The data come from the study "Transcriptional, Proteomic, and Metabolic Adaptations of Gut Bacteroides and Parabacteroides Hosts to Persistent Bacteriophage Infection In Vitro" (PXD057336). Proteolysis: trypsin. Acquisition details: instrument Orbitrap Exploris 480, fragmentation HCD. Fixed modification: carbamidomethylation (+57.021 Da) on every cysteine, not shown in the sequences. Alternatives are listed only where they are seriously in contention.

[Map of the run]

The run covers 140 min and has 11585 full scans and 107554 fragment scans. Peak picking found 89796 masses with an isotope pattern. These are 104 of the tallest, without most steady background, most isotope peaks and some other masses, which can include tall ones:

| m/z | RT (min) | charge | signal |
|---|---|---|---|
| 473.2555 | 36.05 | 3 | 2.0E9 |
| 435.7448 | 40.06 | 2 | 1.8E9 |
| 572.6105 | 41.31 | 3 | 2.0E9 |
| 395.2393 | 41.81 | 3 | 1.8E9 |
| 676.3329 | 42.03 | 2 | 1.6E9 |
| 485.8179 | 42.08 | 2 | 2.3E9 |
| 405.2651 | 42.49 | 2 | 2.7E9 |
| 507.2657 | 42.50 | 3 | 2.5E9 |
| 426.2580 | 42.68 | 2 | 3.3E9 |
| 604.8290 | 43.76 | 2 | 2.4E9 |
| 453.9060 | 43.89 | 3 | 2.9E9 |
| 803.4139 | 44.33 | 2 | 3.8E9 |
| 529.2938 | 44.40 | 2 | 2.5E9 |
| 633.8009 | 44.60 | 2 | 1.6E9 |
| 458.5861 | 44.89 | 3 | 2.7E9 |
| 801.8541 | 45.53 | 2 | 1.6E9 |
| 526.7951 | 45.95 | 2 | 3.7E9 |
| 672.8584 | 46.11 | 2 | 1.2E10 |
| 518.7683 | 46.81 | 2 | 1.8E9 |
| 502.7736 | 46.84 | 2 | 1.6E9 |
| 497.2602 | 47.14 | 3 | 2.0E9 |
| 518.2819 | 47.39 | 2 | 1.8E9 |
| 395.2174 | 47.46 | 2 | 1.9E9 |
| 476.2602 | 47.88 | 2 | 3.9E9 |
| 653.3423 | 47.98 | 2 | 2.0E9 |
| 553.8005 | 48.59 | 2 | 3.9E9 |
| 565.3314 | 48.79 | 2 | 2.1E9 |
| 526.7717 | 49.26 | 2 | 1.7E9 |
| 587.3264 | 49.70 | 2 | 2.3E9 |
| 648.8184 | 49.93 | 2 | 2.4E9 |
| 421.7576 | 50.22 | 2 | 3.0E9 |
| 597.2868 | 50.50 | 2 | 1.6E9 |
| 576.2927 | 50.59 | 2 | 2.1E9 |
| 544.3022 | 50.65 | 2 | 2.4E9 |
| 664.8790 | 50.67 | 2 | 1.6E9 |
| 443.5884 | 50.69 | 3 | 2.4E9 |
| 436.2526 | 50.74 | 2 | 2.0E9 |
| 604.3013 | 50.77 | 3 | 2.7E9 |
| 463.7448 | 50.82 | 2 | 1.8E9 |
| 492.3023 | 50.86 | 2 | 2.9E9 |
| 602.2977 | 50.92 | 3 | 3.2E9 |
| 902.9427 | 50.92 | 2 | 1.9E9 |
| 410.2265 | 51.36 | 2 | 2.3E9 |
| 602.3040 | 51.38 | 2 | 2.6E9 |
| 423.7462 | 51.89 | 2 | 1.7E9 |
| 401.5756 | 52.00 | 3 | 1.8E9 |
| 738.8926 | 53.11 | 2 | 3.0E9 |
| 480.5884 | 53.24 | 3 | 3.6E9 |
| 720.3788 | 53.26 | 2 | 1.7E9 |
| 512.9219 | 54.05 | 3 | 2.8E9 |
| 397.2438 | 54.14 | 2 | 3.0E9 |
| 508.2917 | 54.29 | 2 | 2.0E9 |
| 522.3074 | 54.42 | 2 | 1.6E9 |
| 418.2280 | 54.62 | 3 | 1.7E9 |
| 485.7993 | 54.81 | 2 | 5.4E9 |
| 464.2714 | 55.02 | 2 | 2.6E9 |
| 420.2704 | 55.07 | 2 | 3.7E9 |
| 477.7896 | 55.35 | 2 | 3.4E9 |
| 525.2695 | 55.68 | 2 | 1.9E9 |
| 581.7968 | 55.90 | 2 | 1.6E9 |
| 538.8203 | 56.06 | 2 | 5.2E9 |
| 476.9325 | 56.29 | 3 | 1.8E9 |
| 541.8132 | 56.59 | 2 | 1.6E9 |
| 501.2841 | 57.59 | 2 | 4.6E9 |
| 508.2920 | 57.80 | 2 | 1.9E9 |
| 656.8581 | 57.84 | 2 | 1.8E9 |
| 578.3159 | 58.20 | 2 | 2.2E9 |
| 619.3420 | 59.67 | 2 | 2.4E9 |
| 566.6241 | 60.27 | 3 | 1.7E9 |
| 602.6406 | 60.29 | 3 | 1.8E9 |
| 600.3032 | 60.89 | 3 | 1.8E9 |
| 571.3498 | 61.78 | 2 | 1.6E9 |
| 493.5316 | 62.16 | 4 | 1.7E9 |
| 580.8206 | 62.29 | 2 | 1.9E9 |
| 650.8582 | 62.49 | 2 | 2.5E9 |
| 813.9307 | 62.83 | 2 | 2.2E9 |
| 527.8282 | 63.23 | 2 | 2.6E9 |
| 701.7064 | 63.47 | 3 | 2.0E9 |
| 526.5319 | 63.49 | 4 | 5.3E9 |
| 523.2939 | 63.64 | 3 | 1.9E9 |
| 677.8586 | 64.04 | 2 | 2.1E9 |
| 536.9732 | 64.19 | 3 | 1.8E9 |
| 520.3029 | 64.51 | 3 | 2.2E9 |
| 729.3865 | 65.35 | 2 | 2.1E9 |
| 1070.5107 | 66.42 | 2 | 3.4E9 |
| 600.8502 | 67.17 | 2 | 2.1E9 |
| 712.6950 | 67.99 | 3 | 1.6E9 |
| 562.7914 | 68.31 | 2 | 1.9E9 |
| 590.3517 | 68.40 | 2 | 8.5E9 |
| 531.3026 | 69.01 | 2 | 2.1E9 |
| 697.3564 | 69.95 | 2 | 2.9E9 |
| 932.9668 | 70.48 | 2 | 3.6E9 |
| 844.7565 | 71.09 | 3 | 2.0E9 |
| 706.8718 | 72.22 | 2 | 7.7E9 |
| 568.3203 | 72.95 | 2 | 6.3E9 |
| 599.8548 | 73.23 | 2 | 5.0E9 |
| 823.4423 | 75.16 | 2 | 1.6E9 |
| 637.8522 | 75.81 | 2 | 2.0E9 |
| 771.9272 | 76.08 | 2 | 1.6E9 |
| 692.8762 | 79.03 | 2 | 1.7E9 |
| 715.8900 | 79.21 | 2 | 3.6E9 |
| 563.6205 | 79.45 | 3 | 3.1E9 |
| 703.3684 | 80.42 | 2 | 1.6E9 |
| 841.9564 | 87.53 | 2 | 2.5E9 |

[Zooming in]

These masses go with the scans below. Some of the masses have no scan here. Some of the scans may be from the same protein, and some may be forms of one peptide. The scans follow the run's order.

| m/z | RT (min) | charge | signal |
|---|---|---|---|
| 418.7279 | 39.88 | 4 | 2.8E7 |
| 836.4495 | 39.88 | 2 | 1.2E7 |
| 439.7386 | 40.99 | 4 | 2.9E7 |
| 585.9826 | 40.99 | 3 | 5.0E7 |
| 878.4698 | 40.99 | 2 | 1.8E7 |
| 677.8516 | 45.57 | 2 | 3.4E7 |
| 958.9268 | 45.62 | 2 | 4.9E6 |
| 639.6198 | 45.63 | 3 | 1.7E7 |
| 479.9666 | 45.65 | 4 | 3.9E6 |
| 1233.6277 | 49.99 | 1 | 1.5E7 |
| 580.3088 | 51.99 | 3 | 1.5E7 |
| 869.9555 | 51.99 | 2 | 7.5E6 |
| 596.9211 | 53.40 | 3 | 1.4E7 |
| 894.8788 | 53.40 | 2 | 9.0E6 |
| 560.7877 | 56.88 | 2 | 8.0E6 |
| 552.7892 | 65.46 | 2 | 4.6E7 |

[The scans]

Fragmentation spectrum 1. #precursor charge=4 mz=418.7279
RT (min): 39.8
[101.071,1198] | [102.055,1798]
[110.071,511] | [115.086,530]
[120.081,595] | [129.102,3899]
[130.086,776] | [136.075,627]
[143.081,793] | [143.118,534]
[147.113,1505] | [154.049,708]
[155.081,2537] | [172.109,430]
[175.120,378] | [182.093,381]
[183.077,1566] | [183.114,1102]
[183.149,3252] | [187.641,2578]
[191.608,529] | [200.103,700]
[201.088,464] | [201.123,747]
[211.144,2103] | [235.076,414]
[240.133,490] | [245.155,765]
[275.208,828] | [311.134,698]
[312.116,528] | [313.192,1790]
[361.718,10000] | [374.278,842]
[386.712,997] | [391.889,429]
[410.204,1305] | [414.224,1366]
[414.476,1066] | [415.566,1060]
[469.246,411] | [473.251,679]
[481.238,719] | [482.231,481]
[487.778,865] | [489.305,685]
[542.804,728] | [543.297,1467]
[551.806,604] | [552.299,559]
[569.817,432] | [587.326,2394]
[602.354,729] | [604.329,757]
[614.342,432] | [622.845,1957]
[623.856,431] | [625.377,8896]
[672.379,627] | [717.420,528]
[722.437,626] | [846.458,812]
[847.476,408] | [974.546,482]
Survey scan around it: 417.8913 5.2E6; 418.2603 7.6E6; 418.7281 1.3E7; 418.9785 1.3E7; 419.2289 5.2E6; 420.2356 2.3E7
Possible sequences:
#1 QAEVAAQKELDDVKK, 0.99
Protein: ATP synthase subunit b (atpF, A0A139LI99, Bacteroides intestinalis)
Annotation:
y1-H2O: 129.102
y3^2: 187.641
y10^2: 587.326
y11^2: 622.845
E immonium: 102.055
b2-NH3: 183.077
y1: 147.113
y9-NH3^2: 543.297
p-H2O^4: 414.224
b4-H2O: 410.204
a1: 101.071
p-H2O^4+i: 414.476
y11^3: 415.566
y14^4: 386.712
y8^2: 487.778
y3: 374.278
y2: 275.208
y7: 846.458
int(AA): 143.081
y1-NH3: 130.086
y4^2: 245.155
y5: 604.329
y9-H2O^2: 542.804
b5-H2O: 481.238
b2: 200.103
b3-H2O: 311.134
y4: 489.305
y12^2: 672.379
y9^2: 551.806
int(AA-CO): 115.086
b3-NH3: 312.116
y6: 717.420
y8: 974.546
int(AE): 201.088
a2: 172.109
y10^3: 391.889
b2-H2O: 182.093

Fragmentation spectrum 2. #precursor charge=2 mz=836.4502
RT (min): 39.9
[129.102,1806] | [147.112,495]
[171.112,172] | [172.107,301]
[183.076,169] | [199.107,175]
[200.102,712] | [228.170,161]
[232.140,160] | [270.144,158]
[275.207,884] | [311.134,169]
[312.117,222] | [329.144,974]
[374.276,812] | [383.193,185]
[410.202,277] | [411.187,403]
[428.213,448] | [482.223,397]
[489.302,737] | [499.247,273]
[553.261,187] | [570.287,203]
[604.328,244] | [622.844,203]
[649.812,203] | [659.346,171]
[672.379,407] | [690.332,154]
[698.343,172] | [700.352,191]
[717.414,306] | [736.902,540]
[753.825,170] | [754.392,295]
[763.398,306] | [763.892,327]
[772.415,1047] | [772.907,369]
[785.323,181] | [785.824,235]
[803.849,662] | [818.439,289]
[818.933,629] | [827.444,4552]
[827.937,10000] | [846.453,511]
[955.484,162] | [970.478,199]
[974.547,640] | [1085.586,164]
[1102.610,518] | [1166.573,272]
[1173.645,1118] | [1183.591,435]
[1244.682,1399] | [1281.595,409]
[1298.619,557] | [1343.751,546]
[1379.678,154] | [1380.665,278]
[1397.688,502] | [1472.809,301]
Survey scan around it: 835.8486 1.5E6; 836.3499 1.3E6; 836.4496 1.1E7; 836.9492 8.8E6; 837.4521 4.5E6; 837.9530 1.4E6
Same neutral mass as scan 1, in a different charge state and at about the same time. The peaks in common include that scan's y3, y4, y5, y6, y7, y8, y11^2 and y12^2.
Possible sequences:
#1 QAEVAAQKELDDVKK, 0.99
Protein: ATP synthase subunit b (atpF, A0A139LI99, Bacteroides intestinalis)
Annotation:
p-NH3^2: 827.937
p-H2O^2: 827.444
y1-H2O: 129.102
y11: 1244.682
y10: 1173.645
y14^2: 772.415
b3: 329.144
y2: 275.207
y3: 374.276
y4: 489.302
b2: 200.102
y8: 974.547
b12: 1298.619
y12: 1343.751
y13^2: 736.902
y9: 1102.610
y7: 846.453
b13: 1397.688
y1: 147.112
b4: 428.213
b11: 1183.591
b12-NH3: 1281.595
y12^2: 672.379
b4-NH3: 411.187
b5-NH3: 482.223
y6: 717.414
b14^2: 763.398
a2: 172.107
b14-H2O^2: 754.392
b13-NH3: 1380.665
b4-H2O: 410.202
b5: 499.247
b11-NH3: 1166.573
y5: 604.328
b3-NH3: 312.117
b12^2: 649.812
b6: 570.287
y11^2: 622.844
b6-NH3: 553.261
b7: 698.343
int(VA): 171.112
b2-NH3: 183.076
b3-H2O: 311.134
y9-NH3: 1085.586
b9: 955.484
int(VK): 228.170
b13-H2O: 1379.678

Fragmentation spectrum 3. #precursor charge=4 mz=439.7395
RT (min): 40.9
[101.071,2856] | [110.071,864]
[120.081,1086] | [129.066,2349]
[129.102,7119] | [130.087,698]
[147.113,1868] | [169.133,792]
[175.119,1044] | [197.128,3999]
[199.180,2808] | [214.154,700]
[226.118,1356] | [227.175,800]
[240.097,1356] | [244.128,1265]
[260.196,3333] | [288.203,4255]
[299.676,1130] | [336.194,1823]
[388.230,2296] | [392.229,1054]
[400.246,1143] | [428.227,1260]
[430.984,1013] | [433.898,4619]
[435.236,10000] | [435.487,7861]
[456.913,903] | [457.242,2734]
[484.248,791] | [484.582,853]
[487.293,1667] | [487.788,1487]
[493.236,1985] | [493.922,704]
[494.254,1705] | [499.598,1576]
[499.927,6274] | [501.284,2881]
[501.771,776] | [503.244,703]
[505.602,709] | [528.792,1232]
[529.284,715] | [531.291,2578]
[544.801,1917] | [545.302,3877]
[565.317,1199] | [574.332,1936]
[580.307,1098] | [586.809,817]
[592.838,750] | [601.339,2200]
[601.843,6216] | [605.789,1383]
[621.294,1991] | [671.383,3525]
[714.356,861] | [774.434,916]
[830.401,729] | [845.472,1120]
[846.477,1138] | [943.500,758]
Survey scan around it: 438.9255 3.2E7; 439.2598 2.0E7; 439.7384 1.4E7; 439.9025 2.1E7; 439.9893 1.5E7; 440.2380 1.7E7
Possible sequences:
#1 QIQQEKEEAIRDIR, 0.90
Protein: ATP synthase subunit b (atpF, A0A139LI99, Bacteroides intestinalis)
Annotation:
p-H2O^4: 435.236
p-NH3^4: 435.487
y2: 288.203
a1: 101.071
y9^2: 565.317
y1: 175.119
y12^3: 505.602
a2: 214.154

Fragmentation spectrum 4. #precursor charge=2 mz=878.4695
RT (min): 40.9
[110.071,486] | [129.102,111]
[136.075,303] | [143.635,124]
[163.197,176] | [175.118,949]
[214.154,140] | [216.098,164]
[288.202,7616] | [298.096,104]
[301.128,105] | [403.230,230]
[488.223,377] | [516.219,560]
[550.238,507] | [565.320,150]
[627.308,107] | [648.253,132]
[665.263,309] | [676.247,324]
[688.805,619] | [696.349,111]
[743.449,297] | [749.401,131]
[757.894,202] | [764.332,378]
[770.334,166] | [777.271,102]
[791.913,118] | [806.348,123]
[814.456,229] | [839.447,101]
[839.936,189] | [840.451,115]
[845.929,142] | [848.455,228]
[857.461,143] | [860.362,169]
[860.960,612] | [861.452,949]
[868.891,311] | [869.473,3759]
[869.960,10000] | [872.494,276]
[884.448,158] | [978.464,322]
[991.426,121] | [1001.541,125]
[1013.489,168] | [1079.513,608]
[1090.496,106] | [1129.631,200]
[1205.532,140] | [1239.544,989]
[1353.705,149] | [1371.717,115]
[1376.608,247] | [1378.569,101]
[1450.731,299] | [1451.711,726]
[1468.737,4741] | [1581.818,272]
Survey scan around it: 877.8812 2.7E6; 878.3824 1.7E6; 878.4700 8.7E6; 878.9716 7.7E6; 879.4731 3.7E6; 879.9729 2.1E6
Same neutral mass as scan 3, at another charge and at about the same time. Shared peaks include scan 3's y1, y2 and y9^2.
Possible sequences:
#1 QIQQEKEEAIRDIR, 0.98
Protein: ATP synthase subunit b (atpF, A0A139LI99, Bacteroides intestinalis)
Annotation:
p-NH3^2: 869.960
y2: 288.202
b12: 1468.737
p-H2O^2: 869.473
y1: 175.118
b12-NH3: 1451.711
b12-H2O: 1450.731
y6: 743.449
y7: 872.494
b13: 1581.818
y3: 403.230
y12^2: 757.894
y9: 1129.631
b8: 1013.489
b7: 884.448
y9^2: 565.320
b11: 1353.705
a2: 214.154
y8: 1001.541
b5: 627.308
Probable second peptide in the scan: SGAYHCTTIVDCNTR [z=2] - b3 216.098, b5 516.219, y4 550.238, y5 665.263, b6 676.247, y6 764.332, y8 978.464, b9 991.426, y9 1079.513, b10 1090.496, b11 1205.532, y10 1239.544, y11 1376.608

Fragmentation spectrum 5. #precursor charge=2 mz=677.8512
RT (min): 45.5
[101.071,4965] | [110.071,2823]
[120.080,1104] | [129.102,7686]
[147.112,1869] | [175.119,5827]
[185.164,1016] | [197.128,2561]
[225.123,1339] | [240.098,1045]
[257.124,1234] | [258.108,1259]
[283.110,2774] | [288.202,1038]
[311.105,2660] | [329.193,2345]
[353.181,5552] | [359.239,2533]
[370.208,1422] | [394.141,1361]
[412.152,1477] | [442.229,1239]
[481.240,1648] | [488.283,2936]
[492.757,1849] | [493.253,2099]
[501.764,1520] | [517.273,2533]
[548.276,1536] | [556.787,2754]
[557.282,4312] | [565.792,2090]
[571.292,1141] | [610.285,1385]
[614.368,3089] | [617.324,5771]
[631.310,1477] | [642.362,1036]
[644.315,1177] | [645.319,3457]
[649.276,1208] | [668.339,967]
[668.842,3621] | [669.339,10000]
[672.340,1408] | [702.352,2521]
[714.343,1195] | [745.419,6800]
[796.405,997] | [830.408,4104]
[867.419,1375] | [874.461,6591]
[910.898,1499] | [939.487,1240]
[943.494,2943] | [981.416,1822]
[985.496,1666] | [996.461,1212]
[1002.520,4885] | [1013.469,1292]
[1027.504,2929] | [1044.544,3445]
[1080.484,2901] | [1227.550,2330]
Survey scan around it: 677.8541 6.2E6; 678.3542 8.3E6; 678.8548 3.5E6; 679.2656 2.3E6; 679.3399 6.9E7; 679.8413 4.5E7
Possible sequences:
#1 [Gln->pyro-Glu]-QIQQEKEEAIR, 0.99
Protein: ATP synthase subunit b (atpF, A0A139LI99, Bacteroides intestinalis)
Annotation:
p-NH3^2: 669.339
y6: 745.419
y7: 874.461
y1: 175.119
y5: 617.324
b3: 353.181
Q immonium: 101.071
y8: 1002.520
y9-NH3^2: 557.282
p-H2O^2: 668.842
y4: 488.283
y9-H2O^2: 556.787
a2: 197.128
y3: 359.239
y8-NH3^2: 493.253
y9^2: 565.792
y8-H2O^2: 492.757
y8-NH3: 985.496
b4: 481.240
y8^2: 501.764
int(IQQ): 370.208
b5: 610.285
b7: 867.419
b2: 225.123
int(QE): 258.108
int(QQ): 257.124
b8: 996.461
int(QE-H2O): 240.098
y2: 288.202
Probable second peptide in the scan: M[Oxidation]YTIQANPSGTR [z=2] - b2 311.105, b3 412.152, y5 517.273, y6 631.310, y7 702.352, y8 830.408, y9 943.494, y10 1044.544

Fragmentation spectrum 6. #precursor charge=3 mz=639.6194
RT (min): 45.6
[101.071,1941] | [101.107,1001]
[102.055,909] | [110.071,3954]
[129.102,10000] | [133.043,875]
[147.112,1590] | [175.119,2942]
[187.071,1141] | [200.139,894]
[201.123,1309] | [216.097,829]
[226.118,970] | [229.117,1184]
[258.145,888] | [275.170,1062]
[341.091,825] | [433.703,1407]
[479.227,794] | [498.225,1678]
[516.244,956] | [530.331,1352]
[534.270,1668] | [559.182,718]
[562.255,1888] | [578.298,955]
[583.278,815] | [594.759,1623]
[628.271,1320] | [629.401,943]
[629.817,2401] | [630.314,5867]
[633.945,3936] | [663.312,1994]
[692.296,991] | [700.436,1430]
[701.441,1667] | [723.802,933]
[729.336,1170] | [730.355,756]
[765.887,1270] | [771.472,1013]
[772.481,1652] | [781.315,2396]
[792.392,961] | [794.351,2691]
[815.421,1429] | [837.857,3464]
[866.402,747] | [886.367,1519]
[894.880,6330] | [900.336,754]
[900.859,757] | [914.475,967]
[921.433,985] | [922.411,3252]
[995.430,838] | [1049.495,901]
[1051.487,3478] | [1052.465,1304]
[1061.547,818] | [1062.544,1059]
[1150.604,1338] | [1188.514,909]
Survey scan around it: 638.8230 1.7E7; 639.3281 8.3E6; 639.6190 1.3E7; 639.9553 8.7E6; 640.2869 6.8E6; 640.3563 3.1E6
Possible sequences:
#1 KNLDEEHEQMEMIDR, 0.99
Protein: ATP synthase subunit b (atpF, A0A139LI99, Bacteroides intestinalis)
Annotation:
y14^2: 894.880
H immonium: 110.071
p-NH3^3: 633.945
y13^2: 837.857
y7: 922.411
y1: 175.119
y6: 794.351
y12^2: 781.315
y5: 663.312
Q immonium: 101.071
b9^2: 562.255
b8^2: 498.225
y4: 534.270
y9^2: 594.759
y14-NH3^2: 886.367
b7^2: 433.703
int(LD-CO): 201.123
int(LD): 229.117
b6: 729.336
a1: 101.107
b11^2: 692.296
b2-NH3: 226.118
y11^2: 723.802
E immonium: 102.055
y9: 1188.514
b7: 866.402
Probable second peptide in the scan: QSCEAAVAAIQK [z=2] - y1 147.112, b2 216.097, y2 275.170, y5 530.331, y6 629.401, y7 700.436, y8 771.472

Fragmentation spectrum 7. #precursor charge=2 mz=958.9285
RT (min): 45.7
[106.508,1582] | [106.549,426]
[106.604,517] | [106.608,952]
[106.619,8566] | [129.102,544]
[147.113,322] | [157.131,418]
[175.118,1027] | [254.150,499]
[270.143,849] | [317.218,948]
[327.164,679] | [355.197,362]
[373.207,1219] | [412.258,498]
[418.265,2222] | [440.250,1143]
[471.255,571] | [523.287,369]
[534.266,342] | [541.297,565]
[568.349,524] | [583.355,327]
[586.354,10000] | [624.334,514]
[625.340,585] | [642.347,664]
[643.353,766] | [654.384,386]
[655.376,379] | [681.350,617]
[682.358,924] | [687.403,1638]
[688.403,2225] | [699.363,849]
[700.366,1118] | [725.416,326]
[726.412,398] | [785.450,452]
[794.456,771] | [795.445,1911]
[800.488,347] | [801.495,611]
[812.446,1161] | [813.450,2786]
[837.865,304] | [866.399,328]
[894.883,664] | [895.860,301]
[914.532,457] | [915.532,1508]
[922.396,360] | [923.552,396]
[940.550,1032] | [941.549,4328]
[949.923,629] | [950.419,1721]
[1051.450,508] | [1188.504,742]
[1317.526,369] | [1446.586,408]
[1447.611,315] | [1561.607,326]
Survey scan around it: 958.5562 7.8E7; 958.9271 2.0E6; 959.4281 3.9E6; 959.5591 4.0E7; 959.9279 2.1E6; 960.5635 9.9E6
The same neutral mass as scan 6, at another charge and at about the same time. Recurring here: scan 6's b7, y1, y4, y7, y9, y13^2 and y14^2.
Possible sequences:
#1 KNLDEEHEQMEMIDR, 0.90
Protein: ATP synthase subunit b (atpF, A0A139LI99, Bacteroides intestinalis)
Annotation:
p-NH3^2: 950.419
y1: 175.118
y9: 1188.504
y14^2: 894.883
p-H2O^2: 949.923
b4: 471.255
y8: 1051.450
y11: 1446.586
y7: 922.396
y4: 534.266
b7: 866.399
y12: 1561.607
y13^2: 837.865

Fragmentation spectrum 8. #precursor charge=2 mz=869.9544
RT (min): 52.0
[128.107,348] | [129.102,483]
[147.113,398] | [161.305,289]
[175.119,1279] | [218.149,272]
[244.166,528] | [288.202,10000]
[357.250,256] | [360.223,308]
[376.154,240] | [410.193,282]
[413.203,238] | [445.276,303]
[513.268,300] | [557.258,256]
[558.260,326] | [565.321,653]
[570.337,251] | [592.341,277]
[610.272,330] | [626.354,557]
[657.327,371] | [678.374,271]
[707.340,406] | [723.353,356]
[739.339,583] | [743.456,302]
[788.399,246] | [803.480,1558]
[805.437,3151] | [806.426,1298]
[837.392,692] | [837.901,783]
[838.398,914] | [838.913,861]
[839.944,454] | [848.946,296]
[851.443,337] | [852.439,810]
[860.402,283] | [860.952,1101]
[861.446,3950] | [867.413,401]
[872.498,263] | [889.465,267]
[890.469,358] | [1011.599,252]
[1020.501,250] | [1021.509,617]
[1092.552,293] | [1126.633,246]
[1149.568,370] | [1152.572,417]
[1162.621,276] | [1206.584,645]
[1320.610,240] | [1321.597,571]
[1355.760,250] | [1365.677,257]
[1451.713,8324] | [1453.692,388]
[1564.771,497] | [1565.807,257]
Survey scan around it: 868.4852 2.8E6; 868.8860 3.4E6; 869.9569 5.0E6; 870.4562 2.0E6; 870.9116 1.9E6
Compared with scan 4, the neutral mass is about 17.03 Da lighter. Recurring here: scan 4's y1, y2, y6, y7 and y9^2. Moved by the same mass: scan 4's b5 to 610.272, b7 to 867.413, b12 to 1451.713, b13 to 1564.771.
Possible sequences:
#1 [Gln->pyro-Glu]-QIQQEKEEAIRDIR, 0.90
Protein: ATP synthase subunit b (atpF, A0A139LI99, Bacteroides intestinalis)
Annotation:
y2: 288.202
b12: 1451.713
p-NH3^2: 861.446
y13-H2O^2: 805.437
y1: 175.119
p-H2O^2: 860.952
y9^2: 565.321
b13: 1564.771
b7: 867.413
b5: 610.272
y6: 743.456
y7: 872.498

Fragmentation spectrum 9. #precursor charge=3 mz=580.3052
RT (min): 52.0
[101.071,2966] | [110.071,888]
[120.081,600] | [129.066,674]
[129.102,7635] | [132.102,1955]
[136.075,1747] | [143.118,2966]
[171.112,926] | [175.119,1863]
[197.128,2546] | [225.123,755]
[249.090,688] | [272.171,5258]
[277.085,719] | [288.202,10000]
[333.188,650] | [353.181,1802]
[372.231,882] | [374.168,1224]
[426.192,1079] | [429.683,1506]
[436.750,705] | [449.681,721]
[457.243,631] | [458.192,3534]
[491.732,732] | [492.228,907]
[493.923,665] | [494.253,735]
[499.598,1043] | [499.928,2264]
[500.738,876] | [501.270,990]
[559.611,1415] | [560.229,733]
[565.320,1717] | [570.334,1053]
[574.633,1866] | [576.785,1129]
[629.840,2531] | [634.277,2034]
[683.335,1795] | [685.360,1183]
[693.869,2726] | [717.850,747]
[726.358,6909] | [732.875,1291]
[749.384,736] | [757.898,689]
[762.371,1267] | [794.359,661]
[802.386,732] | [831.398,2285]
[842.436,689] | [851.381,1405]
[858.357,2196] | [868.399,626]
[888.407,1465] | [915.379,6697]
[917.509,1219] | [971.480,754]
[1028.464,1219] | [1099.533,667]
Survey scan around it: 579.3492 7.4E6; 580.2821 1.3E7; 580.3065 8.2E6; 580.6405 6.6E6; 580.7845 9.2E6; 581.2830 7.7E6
The same neutral mass as scan 8, in a different charge state and at about the same time. Recurring here: scan 8's y1, y2 and y9^2.
Possible sequences:
#1 [Gln->pyro-Glu]-QIQQEKEEAIRDIR, 0.99
Protein: ATP synthase subunit b (atpF, A0A139LI99, Bacteroides intestinalis)
Annotation:
y2: 288.202
b12^2: 726.358
Q immonium: 101.071
y11^2: 693.869
a2: 197.128
y10^2: 629.840
p-NH3^3: 574.633
y1: 175.119
b3: 353.181
y9^2: 565.320
y11-NH3^2: 685.360
y8^2: 501.270
y6^2: 372.231
b2: 225.123
b12-NH3^2: 717.850
y12-NH3^2: 749.384
y7^2: 436.750
y12^2: 757.898

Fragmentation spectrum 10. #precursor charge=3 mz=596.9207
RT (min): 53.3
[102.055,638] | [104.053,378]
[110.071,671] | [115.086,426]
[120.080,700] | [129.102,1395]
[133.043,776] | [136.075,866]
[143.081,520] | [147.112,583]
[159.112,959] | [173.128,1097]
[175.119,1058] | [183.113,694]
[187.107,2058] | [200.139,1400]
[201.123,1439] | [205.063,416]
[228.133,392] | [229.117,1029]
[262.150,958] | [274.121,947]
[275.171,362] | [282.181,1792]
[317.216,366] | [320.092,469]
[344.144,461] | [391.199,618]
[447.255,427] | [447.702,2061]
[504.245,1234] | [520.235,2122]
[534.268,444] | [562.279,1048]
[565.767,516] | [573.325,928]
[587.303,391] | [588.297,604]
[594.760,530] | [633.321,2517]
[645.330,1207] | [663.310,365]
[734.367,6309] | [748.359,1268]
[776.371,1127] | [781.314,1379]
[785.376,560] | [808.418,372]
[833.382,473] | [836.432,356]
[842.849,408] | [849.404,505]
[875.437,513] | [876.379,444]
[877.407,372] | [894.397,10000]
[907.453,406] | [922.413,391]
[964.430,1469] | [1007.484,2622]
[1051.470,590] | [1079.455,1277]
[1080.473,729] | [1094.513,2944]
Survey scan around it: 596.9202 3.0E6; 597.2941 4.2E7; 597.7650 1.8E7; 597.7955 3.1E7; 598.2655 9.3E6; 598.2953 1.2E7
Compared with scan 6, the neutral mass is about 128.10 Da lighter. The peaks in common include that scan's y1, y4, y5, y7, y9^2 and y12^2.
Possible sequences:
#1 NLDEEHEQMEMIDR, 0.90
Protein: ATP synthase subunit b (atpF, A0A139LI99, Bacteroides intestinalis)
Annotation:
a2: 200.139
y12^2: 781.314
y1: 175.119
H immonium: 110.071
E immonium: 102.055
y9^2: 594.760
y4: 534.268
b2: 228.133
y7: 922.413
M immonium: 104.053
y5: 663.310
Probable second peptide in the scan: LDDTWDATAGK [z=2] - y1 147.112, b2 229.117, y3 275.171, b3 344.144, y5 447.255, y6 562.279, y7 748.359, y8 849.404, y9 964.430, y10 1079.455

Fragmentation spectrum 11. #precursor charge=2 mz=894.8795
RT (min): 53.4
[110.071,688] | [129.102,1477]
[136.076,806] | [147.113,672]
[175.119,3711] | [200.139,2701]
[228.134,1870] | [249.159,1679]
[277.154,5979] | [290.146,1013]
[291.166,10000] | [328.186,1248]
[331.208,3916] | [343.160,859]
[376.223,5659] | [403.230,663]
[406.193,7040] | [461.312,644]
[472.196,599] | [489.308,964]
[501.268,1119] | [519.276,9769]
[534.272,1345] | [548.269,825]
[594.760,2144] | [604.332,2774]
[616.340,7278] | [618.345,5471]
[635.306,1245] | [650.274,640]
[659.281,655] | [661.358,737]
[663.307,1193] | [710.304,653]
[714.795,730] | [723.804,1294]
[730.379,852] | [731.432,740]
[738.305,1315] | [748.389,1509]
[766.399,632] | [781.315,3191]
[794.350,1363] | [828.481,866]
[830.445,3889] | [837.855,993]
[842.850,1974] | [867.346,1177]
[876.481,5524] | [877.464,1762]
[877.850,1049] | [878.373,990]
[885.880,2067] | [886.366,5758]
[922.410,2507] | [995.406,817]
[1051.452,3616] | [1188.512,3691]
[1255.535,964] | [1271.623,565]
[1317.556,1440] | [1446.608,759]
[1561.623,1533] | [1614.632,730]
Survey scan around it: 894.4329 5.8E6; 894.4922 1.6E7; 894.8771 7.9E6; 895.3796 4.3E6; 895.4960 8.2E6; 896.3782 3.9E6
Same neutral mass as scan 10, in a different charge state and at about the same time. The peaks in common include that scan's b2, y1, y4, y5, y7, y9^2 and y12^2.
Possible sequences:
#1 NLDEEHEQMEMIDR, 0.99
Protein: ATP synthase subunit b (atpF, A0A139LI99, Bacteroides intestinalis)
Annotation:
p-NH3^2: 886.366
y1: 175.119
y9: 1188.512
y8: 1051.452
y12^2: 781.315
a2: 200.139
y7: 922.410
y9^2: 594.760
p-H2O^2: 885.880
b2: 228.134
y12: 1561.623
y10: 1317.556
y6: 794.350
y4: 534.272
b6: 738.305
y11^2: 723.804
y5: 663.307
b7: 867.346
y2: 290.146
y13^2: 837.855
b3: 343.160
b8: 995.406
y11: 1446.608
y11-H2O^2: 714.795
b13: 1614.632
H immonium: 110.071
y3: 403.230
y10^2: 659.281
a6: 710.304
y10-H2O^2: 650.274

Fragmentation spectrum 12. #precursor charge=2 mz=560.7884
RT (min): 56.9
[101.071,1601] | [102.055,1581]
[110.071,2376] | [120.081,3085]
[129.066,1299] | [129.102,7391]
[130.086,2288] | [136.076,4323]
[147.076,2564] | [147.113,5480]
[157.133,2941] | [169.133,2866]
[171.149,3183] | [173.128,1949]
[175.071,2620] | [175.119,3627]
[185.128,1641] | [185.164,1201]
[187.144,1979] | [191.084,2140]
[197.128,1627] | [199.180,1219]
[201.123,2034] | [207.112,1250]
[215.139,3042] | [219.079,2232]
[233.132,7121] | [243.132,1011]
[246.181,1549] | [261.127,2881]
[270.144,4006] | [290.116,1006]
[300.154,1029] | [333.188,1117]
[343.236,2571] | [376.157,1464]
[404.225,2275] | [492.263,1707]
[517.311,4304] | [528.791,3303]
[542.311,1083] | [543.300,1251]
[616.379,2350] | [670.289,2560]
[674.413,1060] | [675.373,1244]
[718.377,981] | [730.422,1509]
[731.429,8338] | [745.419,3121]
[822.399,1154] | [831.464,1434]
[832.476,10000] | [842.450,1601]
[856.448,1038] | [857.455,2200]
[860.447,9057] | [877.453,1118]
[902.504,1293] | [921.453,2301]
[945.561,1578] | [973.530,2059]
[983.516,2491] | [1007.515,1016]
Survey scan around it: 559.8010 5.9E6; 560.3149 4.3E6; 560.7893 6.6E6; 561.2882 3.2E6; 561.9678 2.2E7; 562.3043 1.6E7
Possible sequences:
#1 M[Oxidation]LDEVLAASR, 0.99
Protein: ATP synthase subunit b (atpF, A0A139LI99, Bacteroides intestinalis)
Annotation:
y8: 860.447
a2: 233.132
y5: 517.311
y1: 175.119
p-CH4SO^2: 528.791
y7: 745.419
b2: 261.127
y6: 616.379
y4: 404.225
y9: 973.530
b2-CH4SO: 197.128
E immonium: 102.055
b3: 376.157
y3: 333.188

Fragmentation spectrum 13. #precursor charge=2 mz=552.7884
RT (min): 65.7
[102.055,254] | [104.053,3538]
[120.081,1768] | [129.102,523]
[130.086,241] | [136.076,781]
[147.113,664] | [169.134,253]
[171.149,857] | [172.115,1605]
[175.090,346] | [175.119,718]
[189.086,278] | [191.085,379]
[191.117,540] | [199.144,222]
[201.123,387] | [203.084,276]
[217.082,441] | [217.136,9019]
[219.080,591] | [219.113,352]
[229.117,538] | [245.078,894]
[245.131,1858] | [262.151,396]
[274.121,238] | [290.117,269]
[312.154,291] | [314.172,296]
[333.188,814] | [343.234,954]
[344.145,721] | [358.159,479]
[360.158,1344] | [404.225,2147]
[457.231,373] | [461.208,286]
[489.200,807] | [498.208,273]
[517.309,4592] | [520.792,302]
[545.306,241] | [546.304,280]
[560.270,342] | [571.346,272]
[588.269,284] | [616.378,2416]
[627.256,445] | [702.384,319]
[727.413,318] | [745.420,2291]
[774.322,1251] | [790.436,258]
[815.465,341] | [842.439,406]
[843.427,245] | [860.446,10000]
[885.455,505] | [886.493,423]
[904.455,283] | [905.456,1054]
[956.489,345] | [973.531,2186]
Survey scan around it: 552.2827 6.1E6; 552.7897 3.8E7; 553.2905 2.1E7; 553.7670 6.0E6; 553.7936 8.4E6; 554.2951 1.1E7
Against scan 12, the neutral mass is about 16.00 Da lighter. The peaks in common include that scan's y1, y3, y4, y5, y6, y7, y8 and y9. Shifted by that mass: that scan's b2 to 245.131, b3 to 360.158.
Possible sequences:
#1 MLDEVLAASR, 0.99
Protein: ATP synthase subunit b (atpF, A0A139LI99, Bacteroides intestinalis)
Annotation:
y8: 860.446
a2: 217.136
y5: 517.309
M immonium: 104.053
y6: 616.378
y7: 745.420
y9: 973.531
y4: 404.225
b2: 245.131
b3: 360.158
int(DE): 245.078
y3: 333.188
b4: 489.200
int(DEV): 344.145
y1: 175.119
int(LD): 229.117
int(LDE): 358.159
int(DE-CO): 217.082
y8-H2O: 842.439
y2: 262.151
int(LD-CO): 201.123
int(LDEV): 457.231
a5: 560.270
y7-H2O: 727.413
a4: 461.208
b5: 588.269
E immonium: 102.055
b8: 843.427

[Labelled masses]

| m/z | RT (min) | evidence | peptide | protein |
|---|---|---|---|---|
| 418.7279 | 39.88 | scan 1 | QAEVAAQKELDDVKK | atpF |
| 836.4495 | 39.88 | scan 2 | QAEVAAQKELDDVKK | atpF |
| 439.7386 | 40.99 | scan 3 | QIQQEKEEAIRDIR | atpF |
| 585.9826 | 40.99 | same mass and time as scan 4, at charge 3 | QIQQEKEEAIRDIR | atpF |
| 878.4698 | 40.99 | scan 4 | QIQQEKEEAIRDIR | atpF |
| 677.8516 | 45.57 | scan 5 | [Gln->pyro-Glu]-QIQQEKEEAIR | atpF |
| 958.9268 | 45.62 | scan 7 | KNLDEEHEQMEMIDR | atpF |
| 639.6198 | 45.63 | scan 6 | KNLDEEHEQMEMIDR | atpF |
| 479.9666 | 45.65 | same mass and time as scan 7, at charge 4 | KNLDEEHEQMEMIDR | atpF |
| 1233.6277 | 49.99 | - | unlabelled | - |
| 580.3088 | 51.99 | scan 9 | [Gln->pyro-Glu]-QIQQEKEEAIRDIR | atpF |
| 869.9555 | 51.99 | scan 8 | [Gln->pyro-Glu]-QIQQEKEEAIRDIR | atpF |
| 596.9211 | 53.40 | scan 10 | NLDEEHEQMEMIDR | atpF |
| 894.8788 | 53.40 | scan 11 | NLDEEHEQMEMIDR | atpF |
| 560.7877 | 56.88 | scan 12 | M[Oxidation]LDEVLAASR | atpF |
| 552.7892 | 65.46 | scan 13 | MLDEVLAASR | atpF |

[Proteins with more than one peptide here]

- Scans 1, 2, 3, 4, 5, 6, 7, 8, 9, 10, 11, 12 and 13: 6 peptides of ATP synthase subunit b (atpF, A0A139LI99, Bacteroides intestinalis). These scans cover residues 97-125 and 142-166 of its 168 residues.